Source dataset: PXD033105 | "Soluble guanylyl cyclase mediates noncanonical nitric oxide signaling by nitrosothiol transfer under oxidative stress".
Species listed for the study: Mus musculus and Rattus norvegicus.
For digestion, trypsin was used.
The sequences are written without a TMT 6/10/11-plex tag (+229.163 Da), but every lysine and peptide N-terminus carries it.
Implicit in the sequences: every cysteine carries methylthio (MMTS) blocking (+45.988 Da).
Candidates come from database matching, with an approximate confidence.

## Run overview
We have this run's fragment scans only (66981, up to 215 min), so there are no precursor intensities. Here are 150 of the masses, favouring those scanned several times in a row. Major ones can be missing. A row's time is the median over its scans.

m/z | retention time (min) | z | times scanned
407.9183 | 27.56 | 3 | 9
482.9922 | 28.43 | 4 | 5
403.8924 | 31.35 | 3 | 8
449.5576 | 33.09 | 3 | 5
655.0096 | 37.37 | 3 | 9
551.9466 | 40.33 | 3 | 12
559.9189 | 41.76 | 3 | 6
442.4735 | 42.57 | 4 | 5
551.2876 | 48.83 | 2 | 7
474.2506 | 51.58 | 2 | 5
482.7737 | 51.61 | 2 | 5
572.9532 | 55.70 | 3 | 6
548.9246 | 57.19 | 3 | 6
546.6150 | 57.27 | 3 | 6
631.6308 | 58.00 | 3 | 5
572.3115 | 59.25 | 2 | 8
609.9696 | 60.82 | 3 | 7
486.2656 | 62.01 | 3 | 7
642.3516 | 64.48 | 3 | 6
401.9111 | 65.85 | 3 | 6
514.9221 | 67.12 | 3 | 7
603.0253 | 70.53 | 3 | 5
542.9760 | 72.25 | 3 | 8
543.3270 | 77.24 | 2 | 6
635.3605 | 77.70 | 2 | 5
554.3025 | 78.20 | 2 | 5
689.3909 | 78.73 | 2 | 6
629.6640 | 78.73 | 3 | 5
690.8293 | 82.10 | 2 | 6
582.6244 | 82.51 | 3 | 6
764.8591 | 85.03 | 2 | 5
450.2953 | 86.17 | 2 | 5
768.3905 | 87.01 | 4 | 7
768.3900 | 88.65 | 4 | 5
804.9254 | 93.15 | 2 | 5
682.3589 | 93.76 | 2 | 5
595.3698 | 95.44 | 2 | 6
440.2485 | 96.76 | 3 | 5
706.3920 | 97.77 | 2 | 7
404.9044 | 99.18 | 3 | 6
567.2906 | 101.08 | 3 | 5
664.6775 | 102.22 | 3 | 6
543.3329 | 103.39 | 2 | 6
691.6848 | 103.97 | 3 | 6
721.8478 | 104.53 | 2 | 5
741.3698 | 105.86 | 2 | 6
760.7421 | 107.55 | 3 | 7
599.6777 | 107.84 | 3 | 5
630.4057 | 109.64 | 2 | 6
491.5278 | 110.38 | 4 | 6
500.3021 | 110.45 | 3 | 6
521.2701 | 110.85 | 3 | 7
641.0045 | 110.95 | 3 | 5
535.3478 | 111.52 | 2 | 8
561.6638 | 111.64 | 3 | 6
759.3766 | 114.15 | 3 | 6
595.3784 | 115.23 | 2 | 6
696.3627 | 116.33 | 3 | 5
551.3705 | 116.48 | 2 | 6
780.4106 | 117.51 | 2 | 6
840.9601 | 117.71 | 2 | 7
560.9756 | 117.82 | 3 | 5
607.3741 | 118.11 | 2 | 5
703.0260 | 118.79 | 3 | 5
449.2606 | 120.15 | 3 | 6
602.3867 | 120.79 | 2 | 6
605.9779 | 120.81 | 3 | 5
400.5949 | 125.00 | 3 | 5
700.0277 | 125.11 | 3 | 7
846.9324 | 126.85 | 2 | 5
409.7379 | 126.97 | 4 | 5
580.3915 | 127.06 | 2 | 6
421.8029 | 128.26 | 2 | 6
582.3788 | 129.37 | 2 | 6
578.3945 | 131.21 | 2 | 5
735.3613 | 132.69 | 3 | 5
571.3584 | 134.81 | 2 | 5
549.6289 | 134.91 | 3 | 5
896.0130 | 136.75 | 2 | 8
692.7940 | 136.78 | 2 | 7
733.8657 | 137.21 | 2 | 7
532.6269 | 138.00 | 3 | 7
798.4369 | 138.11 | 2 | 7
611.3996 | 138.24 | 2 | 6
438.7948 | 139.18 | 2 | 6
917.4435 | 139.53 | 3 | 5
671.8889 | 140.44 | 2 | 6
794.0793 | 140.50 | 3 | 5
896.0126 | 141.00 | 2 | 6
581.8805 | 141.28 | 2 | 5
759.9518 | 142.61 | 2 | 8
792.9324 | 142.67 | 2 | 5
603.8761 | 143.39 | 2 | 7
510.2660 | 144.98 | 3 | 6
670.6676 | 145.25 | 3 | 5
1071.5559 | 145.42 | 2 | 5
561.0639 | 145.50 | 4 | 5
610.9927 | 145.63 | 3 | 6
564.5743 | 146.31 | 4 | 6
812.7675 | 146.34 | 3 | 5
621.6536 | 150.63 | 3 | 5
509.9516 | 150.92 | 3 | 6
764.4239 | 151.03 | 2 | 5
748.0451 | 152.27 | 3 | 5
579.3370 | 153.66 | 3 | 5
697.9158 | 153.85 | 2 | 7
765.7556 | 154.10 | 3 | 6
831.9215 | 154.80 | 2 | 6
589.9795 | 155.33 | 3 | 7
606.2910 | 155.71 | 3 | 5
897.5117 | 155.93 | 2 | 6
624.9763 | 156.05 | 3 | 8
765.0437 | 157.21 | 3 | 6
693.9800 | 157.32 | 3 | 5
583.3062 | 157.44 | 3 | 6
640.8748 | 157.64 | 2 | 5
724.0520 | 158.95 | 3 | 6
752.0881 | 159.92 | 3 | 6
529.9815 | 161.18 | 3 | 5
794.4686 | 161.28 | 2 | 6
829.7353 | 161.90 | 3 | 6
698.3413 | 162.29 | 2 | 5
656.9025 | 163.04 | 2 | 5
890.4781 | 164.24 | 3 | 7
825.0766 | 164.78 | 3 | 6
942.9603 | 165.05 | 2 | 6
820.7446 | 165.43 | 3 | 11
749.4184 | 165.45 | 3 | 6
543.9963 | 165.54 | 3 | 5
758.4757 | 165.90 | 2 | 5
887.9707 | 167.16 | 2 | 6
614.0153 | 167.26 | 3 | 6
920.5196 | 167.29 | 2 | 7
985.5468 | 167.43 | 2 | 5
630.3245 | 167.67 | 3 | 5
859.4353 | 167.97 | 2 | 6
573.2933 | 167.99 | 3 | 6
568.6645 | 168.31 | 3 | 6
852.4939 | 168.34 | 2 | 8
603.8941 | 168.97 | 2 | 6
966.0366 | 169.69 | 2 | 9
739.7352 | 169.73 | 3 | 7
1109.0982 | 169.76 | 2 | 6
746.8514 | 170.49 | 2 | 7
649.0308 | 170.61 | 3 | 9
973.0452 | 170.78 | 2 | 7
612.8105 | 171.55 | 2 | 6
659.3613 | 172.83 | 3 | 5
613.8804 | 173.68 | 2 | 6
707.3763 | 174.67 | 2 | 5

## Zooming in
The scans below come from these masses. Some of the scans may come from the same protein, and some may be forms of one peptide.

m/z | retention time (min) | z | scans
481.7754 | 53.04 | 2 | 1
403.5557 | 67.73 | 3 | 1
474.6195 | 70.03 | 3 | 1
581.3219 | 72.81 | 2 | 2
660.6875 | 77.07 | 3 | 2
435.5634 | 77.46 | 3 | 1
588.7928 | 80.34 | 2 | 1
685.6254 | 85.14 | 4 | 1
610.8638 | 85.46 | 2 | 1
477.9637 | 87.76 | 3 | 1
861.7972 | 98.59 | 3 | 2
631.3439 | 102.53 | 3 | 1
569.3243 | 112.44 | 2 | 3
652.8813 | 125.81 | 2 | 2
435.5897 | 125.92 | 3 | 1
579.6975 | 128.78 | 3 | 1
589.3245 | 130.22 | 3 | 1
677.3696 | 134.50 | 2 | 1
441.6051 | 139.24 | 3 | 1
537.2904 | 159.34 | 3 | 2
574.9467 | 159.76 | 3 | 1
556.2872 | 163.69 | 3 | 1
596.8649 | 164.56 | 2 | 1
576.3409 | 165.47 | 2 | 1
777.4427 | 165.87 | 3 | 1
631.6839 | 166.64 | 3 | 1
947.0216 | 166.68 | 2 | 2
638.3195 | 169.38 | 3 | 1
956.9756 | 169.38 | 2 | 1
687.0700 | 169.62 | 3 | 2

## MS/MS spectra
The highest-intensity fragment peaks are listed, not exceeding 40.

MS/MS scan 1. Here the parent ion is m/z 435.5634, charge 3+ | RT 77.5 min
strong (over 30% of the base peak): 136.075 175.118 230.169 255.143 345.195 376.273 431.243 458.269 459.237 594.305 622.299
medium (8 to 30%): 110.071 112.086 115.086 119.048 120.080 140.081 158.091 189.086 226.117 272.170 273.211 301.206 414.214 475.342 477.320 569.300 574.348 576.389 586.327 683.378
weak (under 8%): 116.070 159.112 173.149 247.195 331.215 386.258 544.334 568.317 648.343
What it could be:
#1 DNYPQSVPR, almost certain
Source protein: Unconventional myosin-Ic (Myo1c, Q63355, Rattus norvegicus)
Explained peaks:
  112.086 imm(R-17)
  136.075 imm(Y)
  158.091 y1-17
  175.118 y1
  226.117 internal-PQ
  230.169 cleaved tag
  255.143 y2-17
  272.170 y2
  345.195 b1
  431.243 a2
  458.269 y4
  459.237 b2
  568.317 y5-18
  569.300 y5-17
  586.327 y5
  594.305 a3
  622.299 b3
  683.378 y6

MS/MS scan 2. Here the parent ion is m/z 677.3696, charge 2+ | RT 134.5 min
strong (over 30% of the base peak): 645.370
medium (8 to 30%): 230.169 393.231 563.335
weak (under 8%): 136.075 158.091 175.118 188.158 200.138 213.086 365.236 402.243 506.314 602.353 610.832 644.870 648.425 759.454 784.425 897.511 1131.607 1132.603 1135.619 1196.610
What it could be:
#1 YLGLM[+15.9949]ENLR, almost certain
Source protein: Unconventional myosin-Ic (Myo1c, Q63355, Rattus norvegicus)
Explained peaks:
  136.075 imm(Y)
  158.091 y1-17
  175.118 y1
  230.169 cleaved tag
  365.236 a1
  393.231 b1
  402.243 y3
  506.314 b2
  563.335 b3
  645.370 precursor-64(2+)
  759.454 b5-64
  784.425 y7-64
  897.511 y8-64

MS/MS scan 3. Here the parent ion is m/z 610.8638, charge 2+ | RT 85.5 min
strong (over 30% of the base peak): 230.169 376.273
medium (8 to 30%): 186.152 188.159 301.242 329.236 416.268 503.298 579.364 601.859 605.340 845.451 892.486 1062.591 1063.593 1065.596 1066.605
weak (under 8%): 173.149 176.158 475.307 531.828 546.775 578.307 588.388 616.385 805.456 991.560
What it could be:
#1 VSSINDK, almost certain
Source protein: Unconventional myosin-Ic (Myo1c, Q63355, Rattus norvegicus)
Explained peaks:
  230.169 cleaved tag
  301.242 a1
  329.236 b1
  376.273 y1
  416.268 b2
  475.307 a3
  503.298 b3
  588.388 a4
  601.859 precursor-18(2+)
  605.340 y3
  616.385 b4
  805.456 y5
  845.451 b6
  892.486 y6

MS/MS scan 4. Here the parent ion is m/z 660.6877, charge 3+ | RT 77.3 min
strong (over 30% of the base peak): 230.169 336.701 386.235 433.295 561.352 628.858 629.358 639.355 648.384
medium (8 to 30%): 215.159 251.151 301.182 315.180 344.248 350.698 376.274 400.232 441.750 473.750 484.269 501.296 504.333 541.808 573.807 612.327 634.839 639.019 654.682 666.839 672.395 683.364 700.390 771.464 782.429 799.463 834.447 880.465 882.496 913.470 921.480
What it could be:
#1 RDQAVM[+15.9949]ISGESGAGK, almost certain
Source protein: Unconventional myosin-Ic (Myo1c, Q63355, Rattus norvegicus)
Explained peaks:
  230.169 cleaved tag
  251.151 b2(2+)
  315.180 b3(2+)
  350.698 b4(2+)
  376.274 y1
  400.232 b5(2+)
  433.295 y2
  473.750 b6(2+)
  484.269 b2-17
  501.296 b2
  504.333 y3
  561.352 y4
  573.807 b8(2+)
  612.327 b3-17
  629.358 b3
  639.355 precursor-64(3+)
  648.384 y5
  654.682 precursor-18(3+)
  666.839 b10(2+)
  672.395 a4
  683.364 b4-17
  700.390 b4
  771.464 a5
  782.429 b5-17
  799.463 b5
  834.447 y7
  882.496 b6-64
  921.480 y8

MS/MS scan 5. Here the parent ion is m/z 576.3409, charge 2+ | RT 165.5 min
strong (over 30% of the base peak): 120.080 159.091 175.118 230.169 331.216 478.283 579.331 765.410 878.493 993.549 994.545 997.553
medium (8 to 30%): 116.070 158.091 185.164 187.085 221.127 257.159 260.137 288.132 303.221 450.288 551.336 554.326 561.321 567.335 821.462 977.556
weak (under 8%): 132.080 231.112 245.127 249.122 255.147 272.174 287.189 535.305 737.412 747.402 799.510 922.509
What it could be:
#1 TFTWLVR, highly likely
Source protein: Unconventional myosin-Ic (Myo1c, Q63355, Rattus norvegicus)
Explained peaks:
  120.080 imm(F)
  158.091 y1-17
  159.091 imm(W)
  175.118 y1
  221.127 internal-FT-28
  230.169 cleaved tag
  231.112 internal-FT-18
  249.122 internal-FT
  257.159 y2-17
  260.137 internal-TW-28
  288.132 internal-TW
  303.221 a1
  331.216 b1
  450.288 a2
  478.283 b2
  551.336 a3
  561.321 b3-18
  567.335 precursor-18(2+)
  579.331 b3
  737.412 a4
  747.402 b4-18
  765.410 b4
  821.462 y6
  878.493 b5
  977.556 b6

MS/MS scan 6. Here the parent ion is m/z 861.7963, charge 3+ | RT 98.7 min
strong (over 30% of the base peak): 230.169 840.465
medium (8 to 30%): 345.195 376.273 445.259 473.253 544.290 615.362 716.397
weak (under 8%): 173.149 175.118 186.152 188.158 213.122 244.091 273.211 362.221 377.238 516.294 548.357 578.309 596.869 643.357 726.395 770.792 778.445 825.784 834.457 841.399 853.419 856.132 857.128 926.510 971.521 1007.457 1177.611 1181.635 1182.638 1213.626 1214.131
What it could be:
#1 DQAVM[+15.9949]ISGESGAGKTEATK, highly likely
Source protein: Unconventional myosin-Ic (Myo1c, Q63355, Rattus norvegicus)
Explained peaks:
  230.169 cleaved tag
  345.195 b1
  376.273 y1
  445.259 a2
  473.253 b2
  516.294 a3
  544.290 b3
  548.357 y3
  596.869 y7(2+)
  615.362 a4
  643.357 b4
  726.395 b5-64
  778.445 y5
  840.465 precursor-64(3+)
  926.510 b7-64

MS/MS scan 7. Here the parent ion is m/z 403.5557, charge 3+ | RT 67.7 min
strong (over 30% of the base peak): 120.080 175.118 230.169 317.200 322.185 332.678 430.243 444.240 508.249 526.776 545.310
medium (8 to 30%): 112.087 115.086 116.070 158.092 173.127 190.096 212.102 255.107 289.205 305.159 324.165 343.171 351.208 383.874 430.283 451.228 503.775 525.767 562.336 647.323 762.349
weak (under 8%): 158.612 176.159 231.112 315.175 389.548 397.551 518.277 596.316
What it could be:
#1 SLDRGEFR, almost certain
Source protein: Unconventional myosin-Ic (Myo1c, Q63355, Rattus norvegicus)
Explained peaks:
  112.087 imm(R-17)
  120.080 imm(F)
  158.092 y1-17
  175.118 y1
  230.169 cleaved tag
  289.205 a1
  305.159 y2-17
  317.200 b1
  322.185 y2
  324.165 y5-17(2+)
  332.678 y5(2+)
  343.171 internal-RGE
  351.208 b4(2+)
  397.551 precursor-18(3+)
  430.283 b2
  444.240 b6(2+)
  451.228 y3
  508.249 y4
  545.310 b3
  647.323 y5-17
  762.349 y6-17

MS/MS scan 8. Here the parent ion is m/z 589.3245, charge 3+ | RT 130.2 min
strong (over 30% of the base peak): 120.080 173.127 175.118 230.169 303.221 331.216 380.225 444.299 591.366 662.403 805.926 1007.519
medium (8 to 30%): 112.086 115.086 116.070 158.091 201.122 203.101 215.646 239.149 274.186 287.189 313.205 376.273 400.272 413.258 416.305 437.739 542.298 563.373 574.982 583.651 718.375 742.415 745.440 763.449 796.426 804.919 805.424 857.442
What it could be:
#1 TLFATEDSLEVRR, highly likely
Source protein: Unconventional myosin-Ic (Myo1c, Q63355, Rattus norvegicus)
Explained peaks:
  112.086 imm(R-17)
  120.080 imm(F)
  158.091 y1-17
  173.127 internal-SL-28
  175.118 y1
  201.122 internal-SL
  215.646 y3(2+)
  230.169 cleaved tag
  303.221 a1
  313.205 y2-18
  331.216 b1
  380.225 y6(2+)
  413.258 y3-17
  416.305 a2
  437.739 y7(2+)
  444.299 b2
  542.298 y4-17
  563.373 a3
  583.651 precursor-17(3+)
  591.366 b3
  662.403 b4
  718.375 y12(2+)
  742.415 y6-17
  745.440 b5-18
  763.449 b5
  796.426 b12(2+)
  857.442 y7-17
  1007.519 b7

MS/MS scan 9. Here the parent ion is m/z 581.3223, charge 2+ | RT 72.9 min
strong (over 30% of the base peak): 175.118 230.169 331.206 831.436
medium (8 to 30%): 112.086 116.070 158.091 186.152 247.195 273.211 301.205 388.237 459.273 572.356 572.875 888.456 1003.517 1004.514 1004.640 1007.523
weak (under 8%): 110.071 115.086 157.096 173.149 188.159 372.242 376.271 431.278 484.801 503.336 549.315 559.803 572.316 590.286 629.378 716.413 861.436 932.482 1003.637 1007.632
What it could be:
#1 ASALGSDGVR, almost certain
Source protein: Unconventional myosin-Ic (Myo1c, Q63355, Rattus norvegicus)
Explained peaks:
  112.086 imm(R-17)
  157.096 internal-GV
  158.091 y1-17
  175.118 y1
  230.169 cleaved tag
  273.211 a1
  301.205 b1
  331.206 y3
  388.237 b2
  431.278 a3
  459.273 b3
  572.316 precursor-18(2+)
  572.356 b4
  590.286 y6
  629.378 b5
  716.413 b6
  831.436 b7
  861.436 y9
  888.456 b8

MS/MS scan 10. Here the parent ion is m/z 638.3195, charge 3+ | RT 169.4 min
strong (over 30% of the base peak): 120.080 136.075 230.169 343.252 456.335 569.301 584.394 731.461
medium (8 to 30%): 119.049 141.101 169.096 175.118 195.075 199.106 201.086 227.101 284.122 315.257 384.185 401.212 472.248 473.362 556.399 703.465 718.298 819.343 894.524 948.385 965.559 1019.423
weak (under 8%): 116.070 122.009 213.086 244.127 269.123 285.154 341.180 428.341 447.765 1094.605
What it could be:
#1 LLQFYAETCPAPER, almost certain
Source protein: Unconventional myosin-Ic (Myo1c, Q63355, Rattus norvegicus)
Explained peaks:
  120.080 imm(F)
  136.075 imm(Y)
  141.101 internal-PA-28
  169.096 internal-PA
  175.118 y1
  199.106 internal-PE-28
  201.086 internal-AE
  227.101 internal-PE
  230.169 cleaved tag
  285.154 y5(2+)
  315.257 a1
  343.252 b1
  384.185 y3-17
  401.212 y3
  428.341 a2
  456.335 b2
  472.248 y4
  556.399 a3
  569.301 y5
  584.394 b3
  703.465 a4
  718.298 y6
  731.461 b4
  819.343 y7
  894.524 b5
  948.385 y8
  965.559 b6
  1019.423 y9
  1094.605 b7

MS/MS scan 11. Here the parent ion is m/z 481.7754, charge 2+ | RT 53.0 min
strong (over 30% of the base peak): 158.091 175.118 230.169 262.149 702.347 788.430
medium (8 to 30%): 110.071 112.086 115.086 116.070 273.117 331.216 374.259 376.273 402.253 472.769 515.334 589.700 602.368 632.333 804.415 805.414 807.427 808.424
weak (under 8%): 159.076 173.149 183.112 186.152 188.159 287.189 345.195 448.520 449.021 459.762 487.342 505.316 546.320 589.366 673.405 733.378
What it could be:
#1 TALSADR, more likely than not
Source protein: Unconventional myosin-Ic (Myo1c, Q63355, Rattus norvegicus) (or a close relative), if the peptide is right
Explained peaks:
  112.086 imm(R-17)
  158.091 y1-17
  159.076 internal-SA
  175.118 y1
  230.169 cleaved tag
  273.117 y2-17
  331.216 b1
  374.259 a2
  402.253 b2
  472.769 precursor-18(2+)
  487.342 a3
  515.334 b3
  602.368 b4
  632.333 y6
  673.405 b5
  788.430 b6

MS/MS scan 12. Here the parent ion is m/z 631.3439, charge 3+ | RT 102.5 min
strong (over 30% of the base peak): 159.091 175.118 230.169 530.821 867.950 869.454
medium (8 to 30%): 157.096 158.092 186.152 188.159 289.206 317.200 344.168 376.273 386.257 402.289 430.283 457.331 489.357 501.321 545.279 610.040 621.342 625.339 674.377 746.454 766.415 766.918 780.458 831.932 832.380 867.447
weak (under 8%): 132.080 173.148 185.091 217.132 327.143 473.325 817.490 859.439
What it could be:
#1 SLASKDAESPSWR, almost certain
Source protein: Unconventional myosin-Ic (Myo1c, Q63355, Rattus norvegicus)
Explained peaks:
  158.092 y1-17
  159.091 imm(W)
  175.118 y1
  230.169 cleaved tag
  289.206 a1
  317.200 b1
  344.168 y2-17
  402.289 a2
  430.283 b2
  473.325 a3
  501.321 b3
  530.821 b6(2+)
  545.279 y4
  625.339 precursor-18(3+)
  674.377 b9(2+)
  766.415 b11(2+)
  766.918 b11(2+) M+1

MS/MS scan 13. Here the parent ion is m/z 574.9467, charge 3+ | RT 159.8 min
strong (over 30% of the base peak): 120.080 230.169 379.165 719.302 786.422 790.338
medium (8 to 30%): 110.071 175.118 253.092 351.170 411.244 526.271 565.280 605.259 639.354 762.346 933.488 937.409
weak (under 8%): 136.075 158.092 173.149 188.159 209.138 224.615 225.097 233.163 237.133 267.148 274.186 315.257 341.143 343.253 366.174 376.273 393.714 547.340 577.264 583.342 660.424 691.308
What it could be:
#1 CPENAFFLDHVR, almost certain
Source protein: Unconventional myosin-Ic (Myo1c, Q63355, Rattus norvegicus)
Explained peaks:
  110.071 imm(H)
  120.080 imm(F)
  158.092 y1-17
  175.118 y1
  209.138 internal-HV-28
  225.097 internal-DH-28
  230.169 cleaved tag
  237.133 internal-HV
  253.092 internal-DH
  274.186 y2
  341.143 internal-PEN
  351.170 a1
  366.174 internal-LDH
  379.165 b1
  393.714 y6(2+)
  411.244 y3
  526.271 y4
  577.264 a3
  605.259 b3
  639.354 y5
  691.308 a4
  719.302 b4
  762.346 a5
  786.422 y6
  790.338 b5
  933.488 y7
  937.409 b6

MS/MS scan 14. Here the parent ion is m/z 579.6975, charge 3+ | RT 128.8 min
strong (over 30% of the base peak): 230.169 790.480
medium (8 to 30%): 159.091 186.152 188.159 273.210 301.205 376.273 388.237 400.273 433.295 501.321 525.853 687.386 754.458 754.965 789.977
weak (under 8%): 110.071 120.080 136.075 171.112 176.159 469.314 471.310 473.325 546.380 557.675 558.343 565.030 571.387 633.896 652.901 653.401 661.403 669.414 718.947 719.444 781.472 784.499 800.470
What it could be:
#1 AVASEIFKGK, almost certain
Source protein: Unconventional myosin-Ic (Myo1c, Q63355, Rattus norvegicus)
Explained peaks:
  120.080 imm(F)
  230.169 cleaved tag
  273.210 a1
  301.205 b1
  376.273 y1
  400.273 b2
  433.295 y2
  469.314 y4(2+)
  471.310 b3
  525.853 y5(2+)
  558.343 b4
  633.896 y7(2+)
  652.901 b8(2+)
  653.401 b8(2+) M+1
  669.414 y8(2+)
  687.386 b5
  718.947 y9(2+)
  719.444 y9(2+) M+1
  800.470 b6

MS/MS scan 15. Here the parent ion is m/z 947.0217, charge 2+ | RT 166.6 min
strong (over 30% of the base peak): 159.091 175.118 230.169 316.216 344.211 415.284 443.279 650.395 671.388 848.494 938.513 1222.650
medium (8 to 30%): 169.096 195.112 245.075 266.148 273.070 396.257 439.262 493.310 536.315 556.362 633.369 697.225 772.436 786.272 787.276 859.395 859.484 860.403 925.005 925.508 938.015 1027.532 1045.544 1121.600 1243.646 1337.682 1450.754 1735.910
What it could be:
#1 NVLDTSWPTPPPALR, almost certain
Source protein: Unconventional myosin-Ic (Myo1c, Q63355, Rattus norvegicus)
Explained peaks:
  159.091 imm(W)
  169.096 internal-PA
  175.118 y1
  195.112 internal-PP
  230.169 cleaved tag
  266.148 internal-PPA
  316.216 a1
  344.211 b1
  415.284 a2
  439.262 y4-17
  443.279 b2
  536.315 y5-17
  556.362 b3
  633.369 y6-17
  650.395 y6
  671.388 b4
  772.436 b5
  848.494 y8
  938.015 precursor-18(2+)
  938.513 precursor-17(2+)
  1027.532 b7-18
  1045.544 b7
  1121.600 y10
  1222.650 y11
  1243.646 b9
  1337.682 y12
  1450.754 y13

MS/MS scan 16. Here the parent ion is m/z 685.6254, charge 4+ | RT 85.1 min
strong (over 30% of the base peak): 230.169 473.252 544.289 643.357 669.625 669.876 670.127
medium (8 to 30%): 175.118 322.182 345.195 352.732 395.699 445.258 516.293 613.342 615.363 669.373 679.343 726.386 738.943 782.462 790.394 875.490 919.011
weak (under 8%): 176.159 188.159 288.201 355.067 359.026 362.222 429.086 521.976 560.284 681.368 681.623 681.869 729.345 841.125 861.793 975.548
Compared with scan 6, this peptide measures about 156.11 Da heavier. The peaks in common include that scan's b1, b2, b3 and b4.
What it could be:
#1 DQAVM[+15.9949]ISGESGAGKTEATKR, almost certain
Source protein: Unconventional myosin-Ic (Myo1c, Q63355, Rattus norvegicus)
Explained peaks:
  175.118 y1
  230.169 cleaved tag
  345.195 b1
  352.732 y4(2+)
  445.258 a2
  473.252 b2
  516.293 a3
  521.976 y11(3+)
  544.289 b3
  615.363 a4
  643.357 b4
  669.625 precursor-64(4+)
  669.876 precursor-64(4+) M+1
  670.127 precursor-64(4+) M+2
  681.368 precursor-17(4+)
  681.623 precursor-17(4+) M+1
  681.869 precursor-17(4+) M+2
  738.943 y10(2+)
  782.462 y11(2+)
  790.394 b5
  875.490 y13(2+)
  919.011 y14(2+)
  975.548 y15(2+)

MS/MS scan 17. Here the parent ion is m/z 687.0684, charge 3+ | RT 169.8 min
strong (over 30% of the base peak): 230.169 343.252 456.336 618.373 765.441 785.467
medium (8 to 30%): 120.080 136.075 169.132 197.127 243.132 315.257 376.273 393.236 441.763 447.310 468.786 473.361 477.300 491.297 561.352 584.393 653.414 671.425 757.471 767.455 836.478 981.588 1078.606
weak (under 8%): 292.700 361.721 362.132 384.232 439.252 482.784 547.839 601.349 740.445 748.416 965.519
What it could be:
#1 LLQSNPVLEAFGNAK, almost certain
Source protein: Unconventional myosin-Ic (Myo1c, Q63355, Rattus norvegicus) (or a close relative)
Explained peaks:
  120.080 imm(F)
  169.132 internal-PV-28
  197.127 internal-PV
  230.169 cleaved tag
  243.132 internal-LE
  315.257 a1
  343.252 b1
  376.273 y1
  439.252 internal-PVLE
  447.310 y2
  456.336 b2
  561.352 y3
  584.393 b3
  601.349 y4-17
  618.373 y4
  653.414 b4-18
  671.425 b4
  748.416 y5-17
  757.471 a5
  765.441 y5
  767.455 b5-18
  785.467 b5
  836.478 y6
  965.519 y7
  981.588 b7
  1078.606 y8

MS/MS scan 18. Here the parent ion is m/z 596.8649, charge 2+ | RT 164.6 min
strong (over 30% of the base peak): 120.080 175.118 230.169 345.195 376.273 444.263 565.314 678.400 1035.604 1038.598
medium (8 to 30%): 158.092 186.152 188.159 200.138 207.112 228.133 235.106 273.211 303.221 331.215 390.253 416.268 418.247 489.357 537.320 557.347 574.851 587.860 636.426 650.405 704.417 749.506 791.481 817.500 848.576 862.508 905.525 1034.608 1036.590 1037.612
What it could be:
#1 TSFLLNLR, almost certain
Source protein: Unconventional myosin-Ic (Myo1c, Q63355, Rattus norvegicus)
Explained peaks:
  120.080 imm(F)
  158.092 y1-17
  175.118 y1
  230.169 cleaved tag
  303.221 a1
  331.215 b1
  390.253 a2
  418.247 b2
  537.320 a3
  565.314 b3
  587.860 precursor-18(2+)
  650.405 a4
  678.400 b4
  791.481 b5
  862.508 y7
  905.525 b6

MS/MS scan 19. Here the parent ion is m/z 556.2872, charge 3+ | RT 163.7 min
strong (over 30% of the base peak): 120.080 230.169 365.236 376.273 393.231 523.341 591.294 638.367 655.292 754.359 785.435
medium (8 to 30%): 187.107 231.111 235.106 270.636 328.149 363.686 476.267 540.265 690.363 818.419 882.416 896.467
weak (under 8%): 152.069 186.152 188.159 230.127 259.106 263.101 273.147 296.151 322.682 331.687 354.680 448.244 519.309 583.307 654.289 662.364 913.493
What it could be:
#1 YM[+15.9949]DVQFDFK, almost certain
Source protein: Unconventional myosin-Ic (Myo1c, Q63355, Rattus norvegicus)
Explained peaks:
  120.080 imm(F)
  230.169 cleaved tag
  235.106 internal-FD-28
  263.101 internal-FD
  365.236 a1
  376.273 y1
  393.231 b1
  448.244 y5-18(2+)
  476.267 b2-64
  523.341 y2
  540.265 b2
  591.294 b3-64
  638.367 y3
  655.292 b3
  690.363 b4-64
  754.359 b4
  785.435 y4
  818.419 b5-64
  882.416 b5
  896.467 y5-17
  913.493 y5

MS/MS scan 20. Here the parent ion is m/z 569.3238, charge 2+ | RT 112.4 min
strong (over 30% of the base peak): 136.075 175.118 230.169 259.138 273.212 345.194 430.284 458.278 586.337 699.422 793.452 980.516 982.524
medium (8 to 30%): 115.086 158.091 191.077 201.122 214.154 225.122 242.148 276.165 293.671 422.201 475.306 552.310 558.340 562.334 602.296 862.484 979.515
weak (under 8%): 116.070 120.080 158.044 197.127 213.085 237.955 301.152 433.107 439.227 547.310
What it could be:
#1 DLQIYTR, almost certain
Source protein: Unconventional myosin-Ic (Myo1c, Q63355, Rattus norvegicus)
Explained peaks:
  136.075 imm(Y)
  158.091 y1-17
  175.118 y1
  214.154 internal-LQ-28
  230.169 cleaved tag
  242.148 internal-LQ
  259.138 y2-17
  276.165 y2
  345.194 b1
  422.201 y3-17
  430.284 a2
  439.227 y3
  458.278 b2
  552.310 y4
  558.340 a3
  586.337 b3
  699.422 b4
  793.452 y6
  862.484 b5

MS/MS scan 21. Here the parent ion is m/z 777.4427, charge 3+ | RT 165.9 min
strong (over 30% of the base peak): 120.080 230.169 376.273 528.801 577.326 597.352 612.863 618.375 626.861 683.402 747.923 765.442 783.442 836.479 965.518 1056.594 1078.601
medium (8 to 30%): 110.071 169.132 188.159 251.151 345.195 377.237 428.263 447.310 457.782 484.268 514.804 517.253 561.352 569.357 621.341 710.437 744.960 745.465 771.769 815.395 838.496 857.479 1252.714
Relative to scan 17, this peptide measures about 271.12 Da heavier. Shared peaks include that scan's y1, y2, y3, y4, y5, y6, y7 and y8. Moved by the same mass: that scan's b5 to 1056.594 (b7 here), b7 to 1252.714 (b9 here).
What it could be:
#1 DRLLQSNPVLEAFGNAK, almost certain
Source protein: Unconventional myosin-Ic (Myo1c, Q63355, Rattus norvegicus)
Explained peaks:
  120.080 imm(F)
  230.169 cleaved tag
  251.151 b2(2+)
  345.195 b1
  376.273 y1
  428.263 b5(2+)
  447.310 y2
  484.268 b2-17
  528.801 b7(2+)
  561.352 y3
  577.326 b8(2+)
  597.352 b3-17
  618.375 y4
  626.861 b9(2+)
  683.402 b10(2+)
  710.437 b4-17
  747.923 b11(2+)
  765.442 y5
  771.769 precursor-17(3+)
  783.442 b12(2+)
  836.479 y6
  838.496 b5-17
  965.518 y7
  1056.594 b7
  1078.601 y8
  1252.714 b9

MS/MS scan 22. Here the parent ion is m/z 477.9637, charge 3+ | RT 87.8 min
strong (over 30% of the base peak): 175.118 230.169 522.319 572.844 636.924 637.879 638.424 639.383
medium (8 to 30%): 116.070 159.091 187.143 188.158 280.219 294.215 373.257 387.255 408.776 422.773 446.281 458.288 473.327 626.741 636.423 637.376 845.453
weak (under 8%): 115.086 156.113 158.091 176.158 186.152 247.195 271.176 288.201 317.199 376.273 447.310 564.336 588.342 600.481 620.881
What it could be:
#1 KWAAQTIR, almost certain
Source protein: Unconventional myosin-Ic (Myo1c, Q63355, Rattus norvegicus)
Explained peaks:
  158.091 y1-17
  159.091 imm(W)
  175.118 y1
  230.169 cleaved tag
  271.176 y2-17
  288.201 y2
  294.215 b1(2+)
  387.255 b2(2+)
  422.773 b3(2+)
  458.288 b4(2+)
  522.319 b5(2+)
  564.336 b6-17(2+)
  572.844 b6(2+)
  588.342 y5
  845.453 y7

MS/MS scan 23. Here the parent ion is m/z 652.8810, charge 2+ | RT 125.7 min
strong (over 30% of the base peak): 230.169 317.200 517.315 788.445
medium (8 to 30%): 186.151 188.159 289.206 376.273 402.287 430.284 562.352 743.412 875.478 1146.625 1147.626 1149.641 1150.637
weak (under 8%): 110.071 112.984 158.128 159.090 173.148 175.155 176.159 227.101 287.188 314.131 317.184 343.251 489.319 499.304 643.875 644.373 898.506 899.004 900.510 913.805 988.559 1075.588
What it could be:
#1 SISPEWK, almost certain
Source protein: Unconventional myosin-Ic (Myo1c, Q63355, Rattus norvegicus)
Explained peaks:
  159.090 imm(W)
  227.101 internal-PE
  230.169 cleaved tag
  289.206 a1
  314.131 internal-SPE
  317.200 b1
  376.273 y1
  402.287 a2
  430.284 b2
  489.319 a3
  499.304 b3-18
  517.315 b3
  562.352 y2
  643.875 precursor-18(2+)
  644.373 precursor-17(2+)
  743.412 b5
  788.445 y4
  875.478 y5
  988.559 y6

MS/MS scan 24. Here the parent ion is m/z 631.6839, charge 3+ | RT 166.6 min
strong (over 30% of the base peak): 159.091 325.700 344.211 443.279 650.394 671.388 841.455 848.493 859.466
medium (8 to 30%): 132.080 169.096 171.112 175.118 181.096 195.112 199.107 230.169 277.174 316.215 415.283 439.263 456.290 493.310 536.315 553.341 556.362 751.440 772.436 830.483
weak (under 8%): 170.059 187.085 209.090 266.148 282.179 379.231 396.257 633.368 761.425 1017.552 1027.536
Same neutral mass as scan 15, in a different charge state and at about the same time. Shared peaks include scan 15's b1, b2, b3, b4, b5, y1, y6 and y8.
What it could be:
#1 NVLDTSWPTPPPALR, almost certain
Source protein: Unconventional myosin-Ic (Myo1c, Q63355, Rattus norvegicus)
Explained peaks:
  159.091 imm(W)
  169.096 internal-PA
  171.112 internal-PT-28
  175.118 y1
  181.096 internal-PT-18
  195.112 internal-PP
  199.107 internal-PT
  230.169 cleaved tag
  266.148 internal-PPA
  277.174 y5(2+)
  282.179 internal-PAL
  316.215 a1
  325.700 y6(2+)
  344.211 b1
  379.231 internal-PPAL
  415.283 a2
  439.263 y4-17
  443.279 b2
  456.290 y4
  536.315 y5-17
  553.341 y5
  556.362 b3
  633.368 y6-17
  650.394 y6
  671.388 b4
  751.440 y7
  772.436 b5
  830.483 y8-18
  841.455 b6-18
  848.493 y8
  859.466 b6
  1017.552 y9-17
  1027.536 b7-18

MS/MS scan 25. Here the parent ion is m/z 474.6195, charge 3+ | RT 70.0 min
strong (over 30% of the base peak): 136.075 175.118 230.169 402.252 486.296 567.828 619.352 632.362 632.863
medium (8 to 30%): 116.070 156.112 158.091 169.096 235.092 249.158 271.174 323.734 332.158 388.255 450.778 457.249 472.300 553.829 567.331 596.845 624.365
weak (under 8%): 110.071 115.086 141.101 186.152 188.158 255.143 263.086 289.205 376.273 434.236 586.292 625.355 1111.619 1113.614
What it could be:
#1 SKEPAYIR, almost certain
Source protein: Unconventional myosin-Ic (Myo1c, Q63355, Rattus norvegicus)
Explained peaks:
  136.075 imm(Y)
  141.101 internal-PA-28
  158.091 y1-17
  169.096 internal-PA
  175.118 y1
  230.169 cleaved tag
  271.174 y2-17
  289.205 a1
  332.158 internal-PAY
  402.252 b3(2+)
  434.236 y3-17
  450.778 b4(2+)
  486.296 b5(2+)
  567.828 b6(2+)
  619.352 y5
  624.365 b7(2+)

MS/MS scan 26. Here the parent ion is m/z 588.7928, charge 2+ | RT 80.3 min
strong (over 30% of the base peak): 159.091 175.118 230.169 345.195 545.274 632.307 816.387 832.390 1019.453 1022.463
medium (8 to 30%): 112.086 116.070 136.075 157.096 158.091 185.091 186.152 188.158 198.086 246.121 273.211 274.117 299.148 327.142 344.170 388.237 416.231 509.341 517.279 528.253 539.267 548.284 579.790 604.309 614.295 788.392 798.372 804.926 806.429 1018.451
What it could be:
#1 DAESPSWR, almost certain
Source protein: Unconventional myosin-Ic (Myo1c, Q63355, Rattus norvegicus)
Explained peaks:
  112.086 imm(R-17)
  157.096 internal-SP-28
  158.091 y1-17
  159.091 imm(W)
  175.118 y1
  185.091 internal-SP
  230.169 cleaved tag
  246.121 internal-SW-28
  274.117 internal-SW
  344.170 y2-17
  345.195 b1
  388.237 a2
  416.231 b2
  517.279 a3
  528.253 y4-17
  545.274 b3
  579.790 precursor-18(2+)
  604.309 a4
  614.295 b4-18
  632.307 b4
  788.392 a6
  798.372 b6-18
  816.387 b6
  832.390 y7

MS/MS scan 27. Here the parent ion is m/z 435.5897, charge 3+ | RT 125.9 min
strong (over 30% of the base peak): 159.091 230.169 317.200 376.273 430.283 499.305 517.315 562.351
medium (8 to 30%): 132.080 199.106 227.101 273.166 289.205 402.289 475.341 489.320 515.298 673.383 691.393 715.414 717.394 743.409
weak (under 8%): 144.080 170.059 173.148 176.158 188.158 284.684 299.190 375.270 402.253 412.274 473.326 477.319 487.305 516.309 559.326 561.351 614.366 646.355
Same neutral mass as scan 23, in a different charge state and at about the same time. Recurring here: that scan's b1, b2, b3, b5, y1 and y2.
What it could be:
#1 SISPEWK, almost certain
Source protein: Unconventional myosin-Ic (Myo1c, Q63355, Rattus norvegicus)
Explained peaks:
  159.091 imm(W)
  199.106 internal-PE-28
  227.101 internal-PE
  230.169 cleaved tag
  273.166 y2-17(2+)
  289.205 a1
  317.200 b1
  376.273 y1
  402.289 a2
  412.274 b2-18
  430.283 b2
  489.320 a3
  499.305 b3-18
  517.315 b3
  562.351 y2
  614.366 b4
  673.383 y3-18
  691.393 y3
  715.414 a5
  743.409 b5

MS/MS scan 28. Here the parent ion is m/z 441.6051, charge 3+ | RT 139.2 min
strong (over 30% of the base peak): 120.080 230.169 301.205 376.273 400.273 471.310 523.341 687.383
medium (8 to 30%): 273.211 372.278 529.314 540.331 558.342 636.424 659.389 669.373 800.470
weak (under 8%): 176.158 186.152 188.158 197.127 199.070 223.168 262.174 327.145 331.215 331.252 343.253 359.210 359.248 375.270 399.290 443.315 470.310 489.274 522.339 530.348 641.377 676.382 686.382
Relative to scan 14, the neutral mass is about 414.28 Da lighter. The peaks in common include scan 14's b1, b2, b3, b4, b5, b6 and y1. Moved by the same mass, divided by the ion's charge: scan 14's y4(2+) to 262.174 (y2(2+) here).
What it could be:
#1 AVASEIFK, almost certain
Source protein: Unconventional myosin-Ic (Myo1c, Q63355, Rattus norvegicus)
Explained peaks:
  120.080 imm(F)
  230.169 cleaved tag
  262.174 y2(2+)
  273.211 a1
  301.205 b1
  359.248 y1-17
  372.278 a2
  376.273 y1
  400.273 b2
  443.315 a3
  471.310 b3
  523.341 y2
  530.348 a4
  540.331 b4-18
  558.342 b4
  636.424 y3
  659.389 a5
  669.373 b5-18
  687.383 b5
  800.470 b6

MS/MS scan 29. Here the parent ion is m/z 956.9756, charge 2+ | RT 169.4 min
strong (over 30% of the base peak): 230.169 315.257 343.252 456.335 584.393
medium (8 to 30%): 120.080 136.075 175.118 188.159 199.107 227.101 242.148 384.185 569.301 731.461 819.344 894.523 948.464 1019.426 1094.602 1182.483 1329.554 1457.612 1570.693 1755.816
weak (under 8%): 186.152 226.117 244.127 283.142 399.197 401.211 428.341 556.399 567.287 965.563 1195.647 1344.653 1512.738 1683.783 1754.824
The same neutral mass as scan 10, at another charge and at about the same time. The peaks in common include scan 10's b5, b6, b7, y1, y3, y5, y7 and y9.
What it could be:
#1 LLQFYAETCPAPER, almost certain
Source protein: Unconventional myosin-Ic (Myo1c, Q63355, Rattus norvegicus)
Explained peaks:
  120.080 imm(F)
  136.075 imm(Y)
  175.118 y1
  199.107 internal-PE-28
  227.101 internal-PE
  230.169 cleaved tag
  242.148 internal-LQ
  315.257 a1
  343.252 b1
  384.185 y3-17
  401.211 y3
  428.341 a2
  456.335 b2
  556.399 a3
  569.301 y5
  584.393 b3
  731.461 b4
  819.344 y7
  894.523 b5
  948.464 precursor-17(2+)
  965.563 b6
  1019.426 y9
  1094.602 b7
  1182.483 y10
  1195.647 b8
  1329.554 y11
  1344.653 b9
  1457.612 y12
  1512.738 b11
  1570.693 y13

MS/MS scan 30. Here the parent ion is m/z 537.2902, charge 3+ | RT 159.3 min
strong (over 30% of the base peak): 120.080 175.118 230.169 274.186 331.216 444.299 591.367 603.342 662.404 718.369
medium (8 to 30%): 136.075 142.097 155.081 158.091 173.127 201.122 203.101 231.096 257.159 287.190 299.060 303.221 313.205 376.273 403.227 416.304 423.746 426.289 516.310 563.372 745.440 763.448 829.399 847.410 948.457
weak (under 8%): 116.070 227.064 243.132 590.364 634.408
Against scan 8, this peptide measures about 156.10 Da lighter. The peaks in common include that scan's b1, b2, b3, b4, b5 and y1.
What it could be:
#1 TLFATEDSLEVR, almost certain
Source protein: Unconventional myosin-Ic (Myo1c, Q63355, Rattus norvegicus)
Explained peaks:
  120.080 imm(F)
  158.091 y1-17
  173.127 internal-SL-28
  175.118 y1
  201.122 internal-SL
  203.101 internal-TE-28
  230.169 cleaved tag
  231.096 internal-TE
  243.132 internal-LE
  257.159 y2-17
  274.186 y2
  303.221 a1
  331.216 b1
  403.227 y3
  416.304 a2
  426.289 b2-18
  444.299 b2
  516.310 y4
  563.372 a3
  591.367 b3
  603.342 y5
  634.408 a4
  662.404 b4
  718.369 y6
  745.440 b5-18
  763.448 b5
  829.399 y7-18
  847.410 y7
  948.457 y8

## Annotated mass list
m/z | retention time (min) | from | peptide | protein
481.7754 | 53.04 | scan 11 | TALSADR (uncertain) | Myo1c (or a close relative), if the peptide is right
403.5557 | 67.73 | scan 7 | SLDRGEFR | Myo1c
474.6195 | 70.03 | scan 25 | SKEPAYIR | Myo1c
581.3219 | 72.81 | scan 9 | ASALGSDGVR | Myo1c
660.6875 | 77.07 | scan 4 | RDQAVM[+15.9949]ISGESGAGK | Myo1c
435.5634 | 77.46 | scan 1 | DNYPQSVPR | Myo1c
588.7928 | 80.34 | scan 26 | DAESPSWR | Myo1c
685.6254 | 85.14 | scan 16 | DQAVM[+15.9949]ISGESGAGKTEATKR | Myo1c
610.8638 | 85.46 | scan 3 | VSSINDK | Myo1c
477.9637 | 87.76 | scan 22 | KWAAQTIR | Myo1c
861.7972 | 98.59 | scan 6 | DQAVM[+15.9949]ISGESGAGKTEATK | Myo1c
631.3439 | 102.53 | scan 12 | SLASKDAESPSWR | Myo1c
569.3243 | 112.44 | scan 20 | DLQIYTR | Myo1c
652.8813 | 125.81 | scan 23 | SISPEWK | Myo1c
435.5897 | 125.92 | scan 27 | SISPEWK | Myo1c
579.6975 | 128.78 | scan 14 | AVASEIFKGK | Myo1c
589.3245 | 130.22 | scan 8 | TLFATEDSLEVRR | Myo1c
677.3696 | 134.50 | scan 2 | YLGLM[+15.9949]ENLR | Myo1c
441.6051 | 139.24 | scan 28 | AVASEIFK | Myo1c
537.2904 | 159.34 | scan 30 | TLFATEDSLEVR | Myo1c
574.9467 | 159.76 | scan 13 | CPENAFFLDHVR | Myo1c
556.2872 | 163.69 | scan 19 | YM[+15.9949]DVQFDFK | Myo1c
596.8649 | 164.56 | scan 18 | TSFLLNLR | Myo1c
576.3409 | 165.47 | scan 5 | TFTWLVR | Myo1c
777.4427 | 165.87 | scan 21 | DRLLQSNPVLEAFGNAK | Myo1c
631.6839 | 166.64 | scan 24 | NVLDTSWPTPPPALR | Myo1c
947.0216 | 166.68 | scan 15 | NVLDTSWPTPPPALR | Myo1c
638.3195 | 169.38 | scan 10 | LLQFYAETCPAPER | Myo1c
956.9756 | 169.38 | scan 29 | LLQFYAETCPAPER | Myo1c
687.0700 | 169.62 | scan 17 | LLQSNPVLEAFGNAK | Myo1c (or a close relative)

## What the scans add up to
- Scans 1, 2, 3, 4, 5, 6, 7, 8, 9, 10, 12, 13, 14, 15, 16, 17, 18, 19, 20, 21, 22, 23, 24, 25, 26, 27, 28, 29 and 30: 26 peptides of Unconventional myosin-Ic (Myo1c, Q63355, Rattus norvegicus). These scans cover residues 5-14, 73-79, 113-147, 153-169, 182-190, 256-262, 370-376, 381-393, 517-524, 598-605, 629-637, 703-715, 762-769, 783-802, 808-822, 843-849, 856-865 and 867-875 of its 1044 residues. 1 of the peptides could also come from a close relative. Scan 11 may belong here too.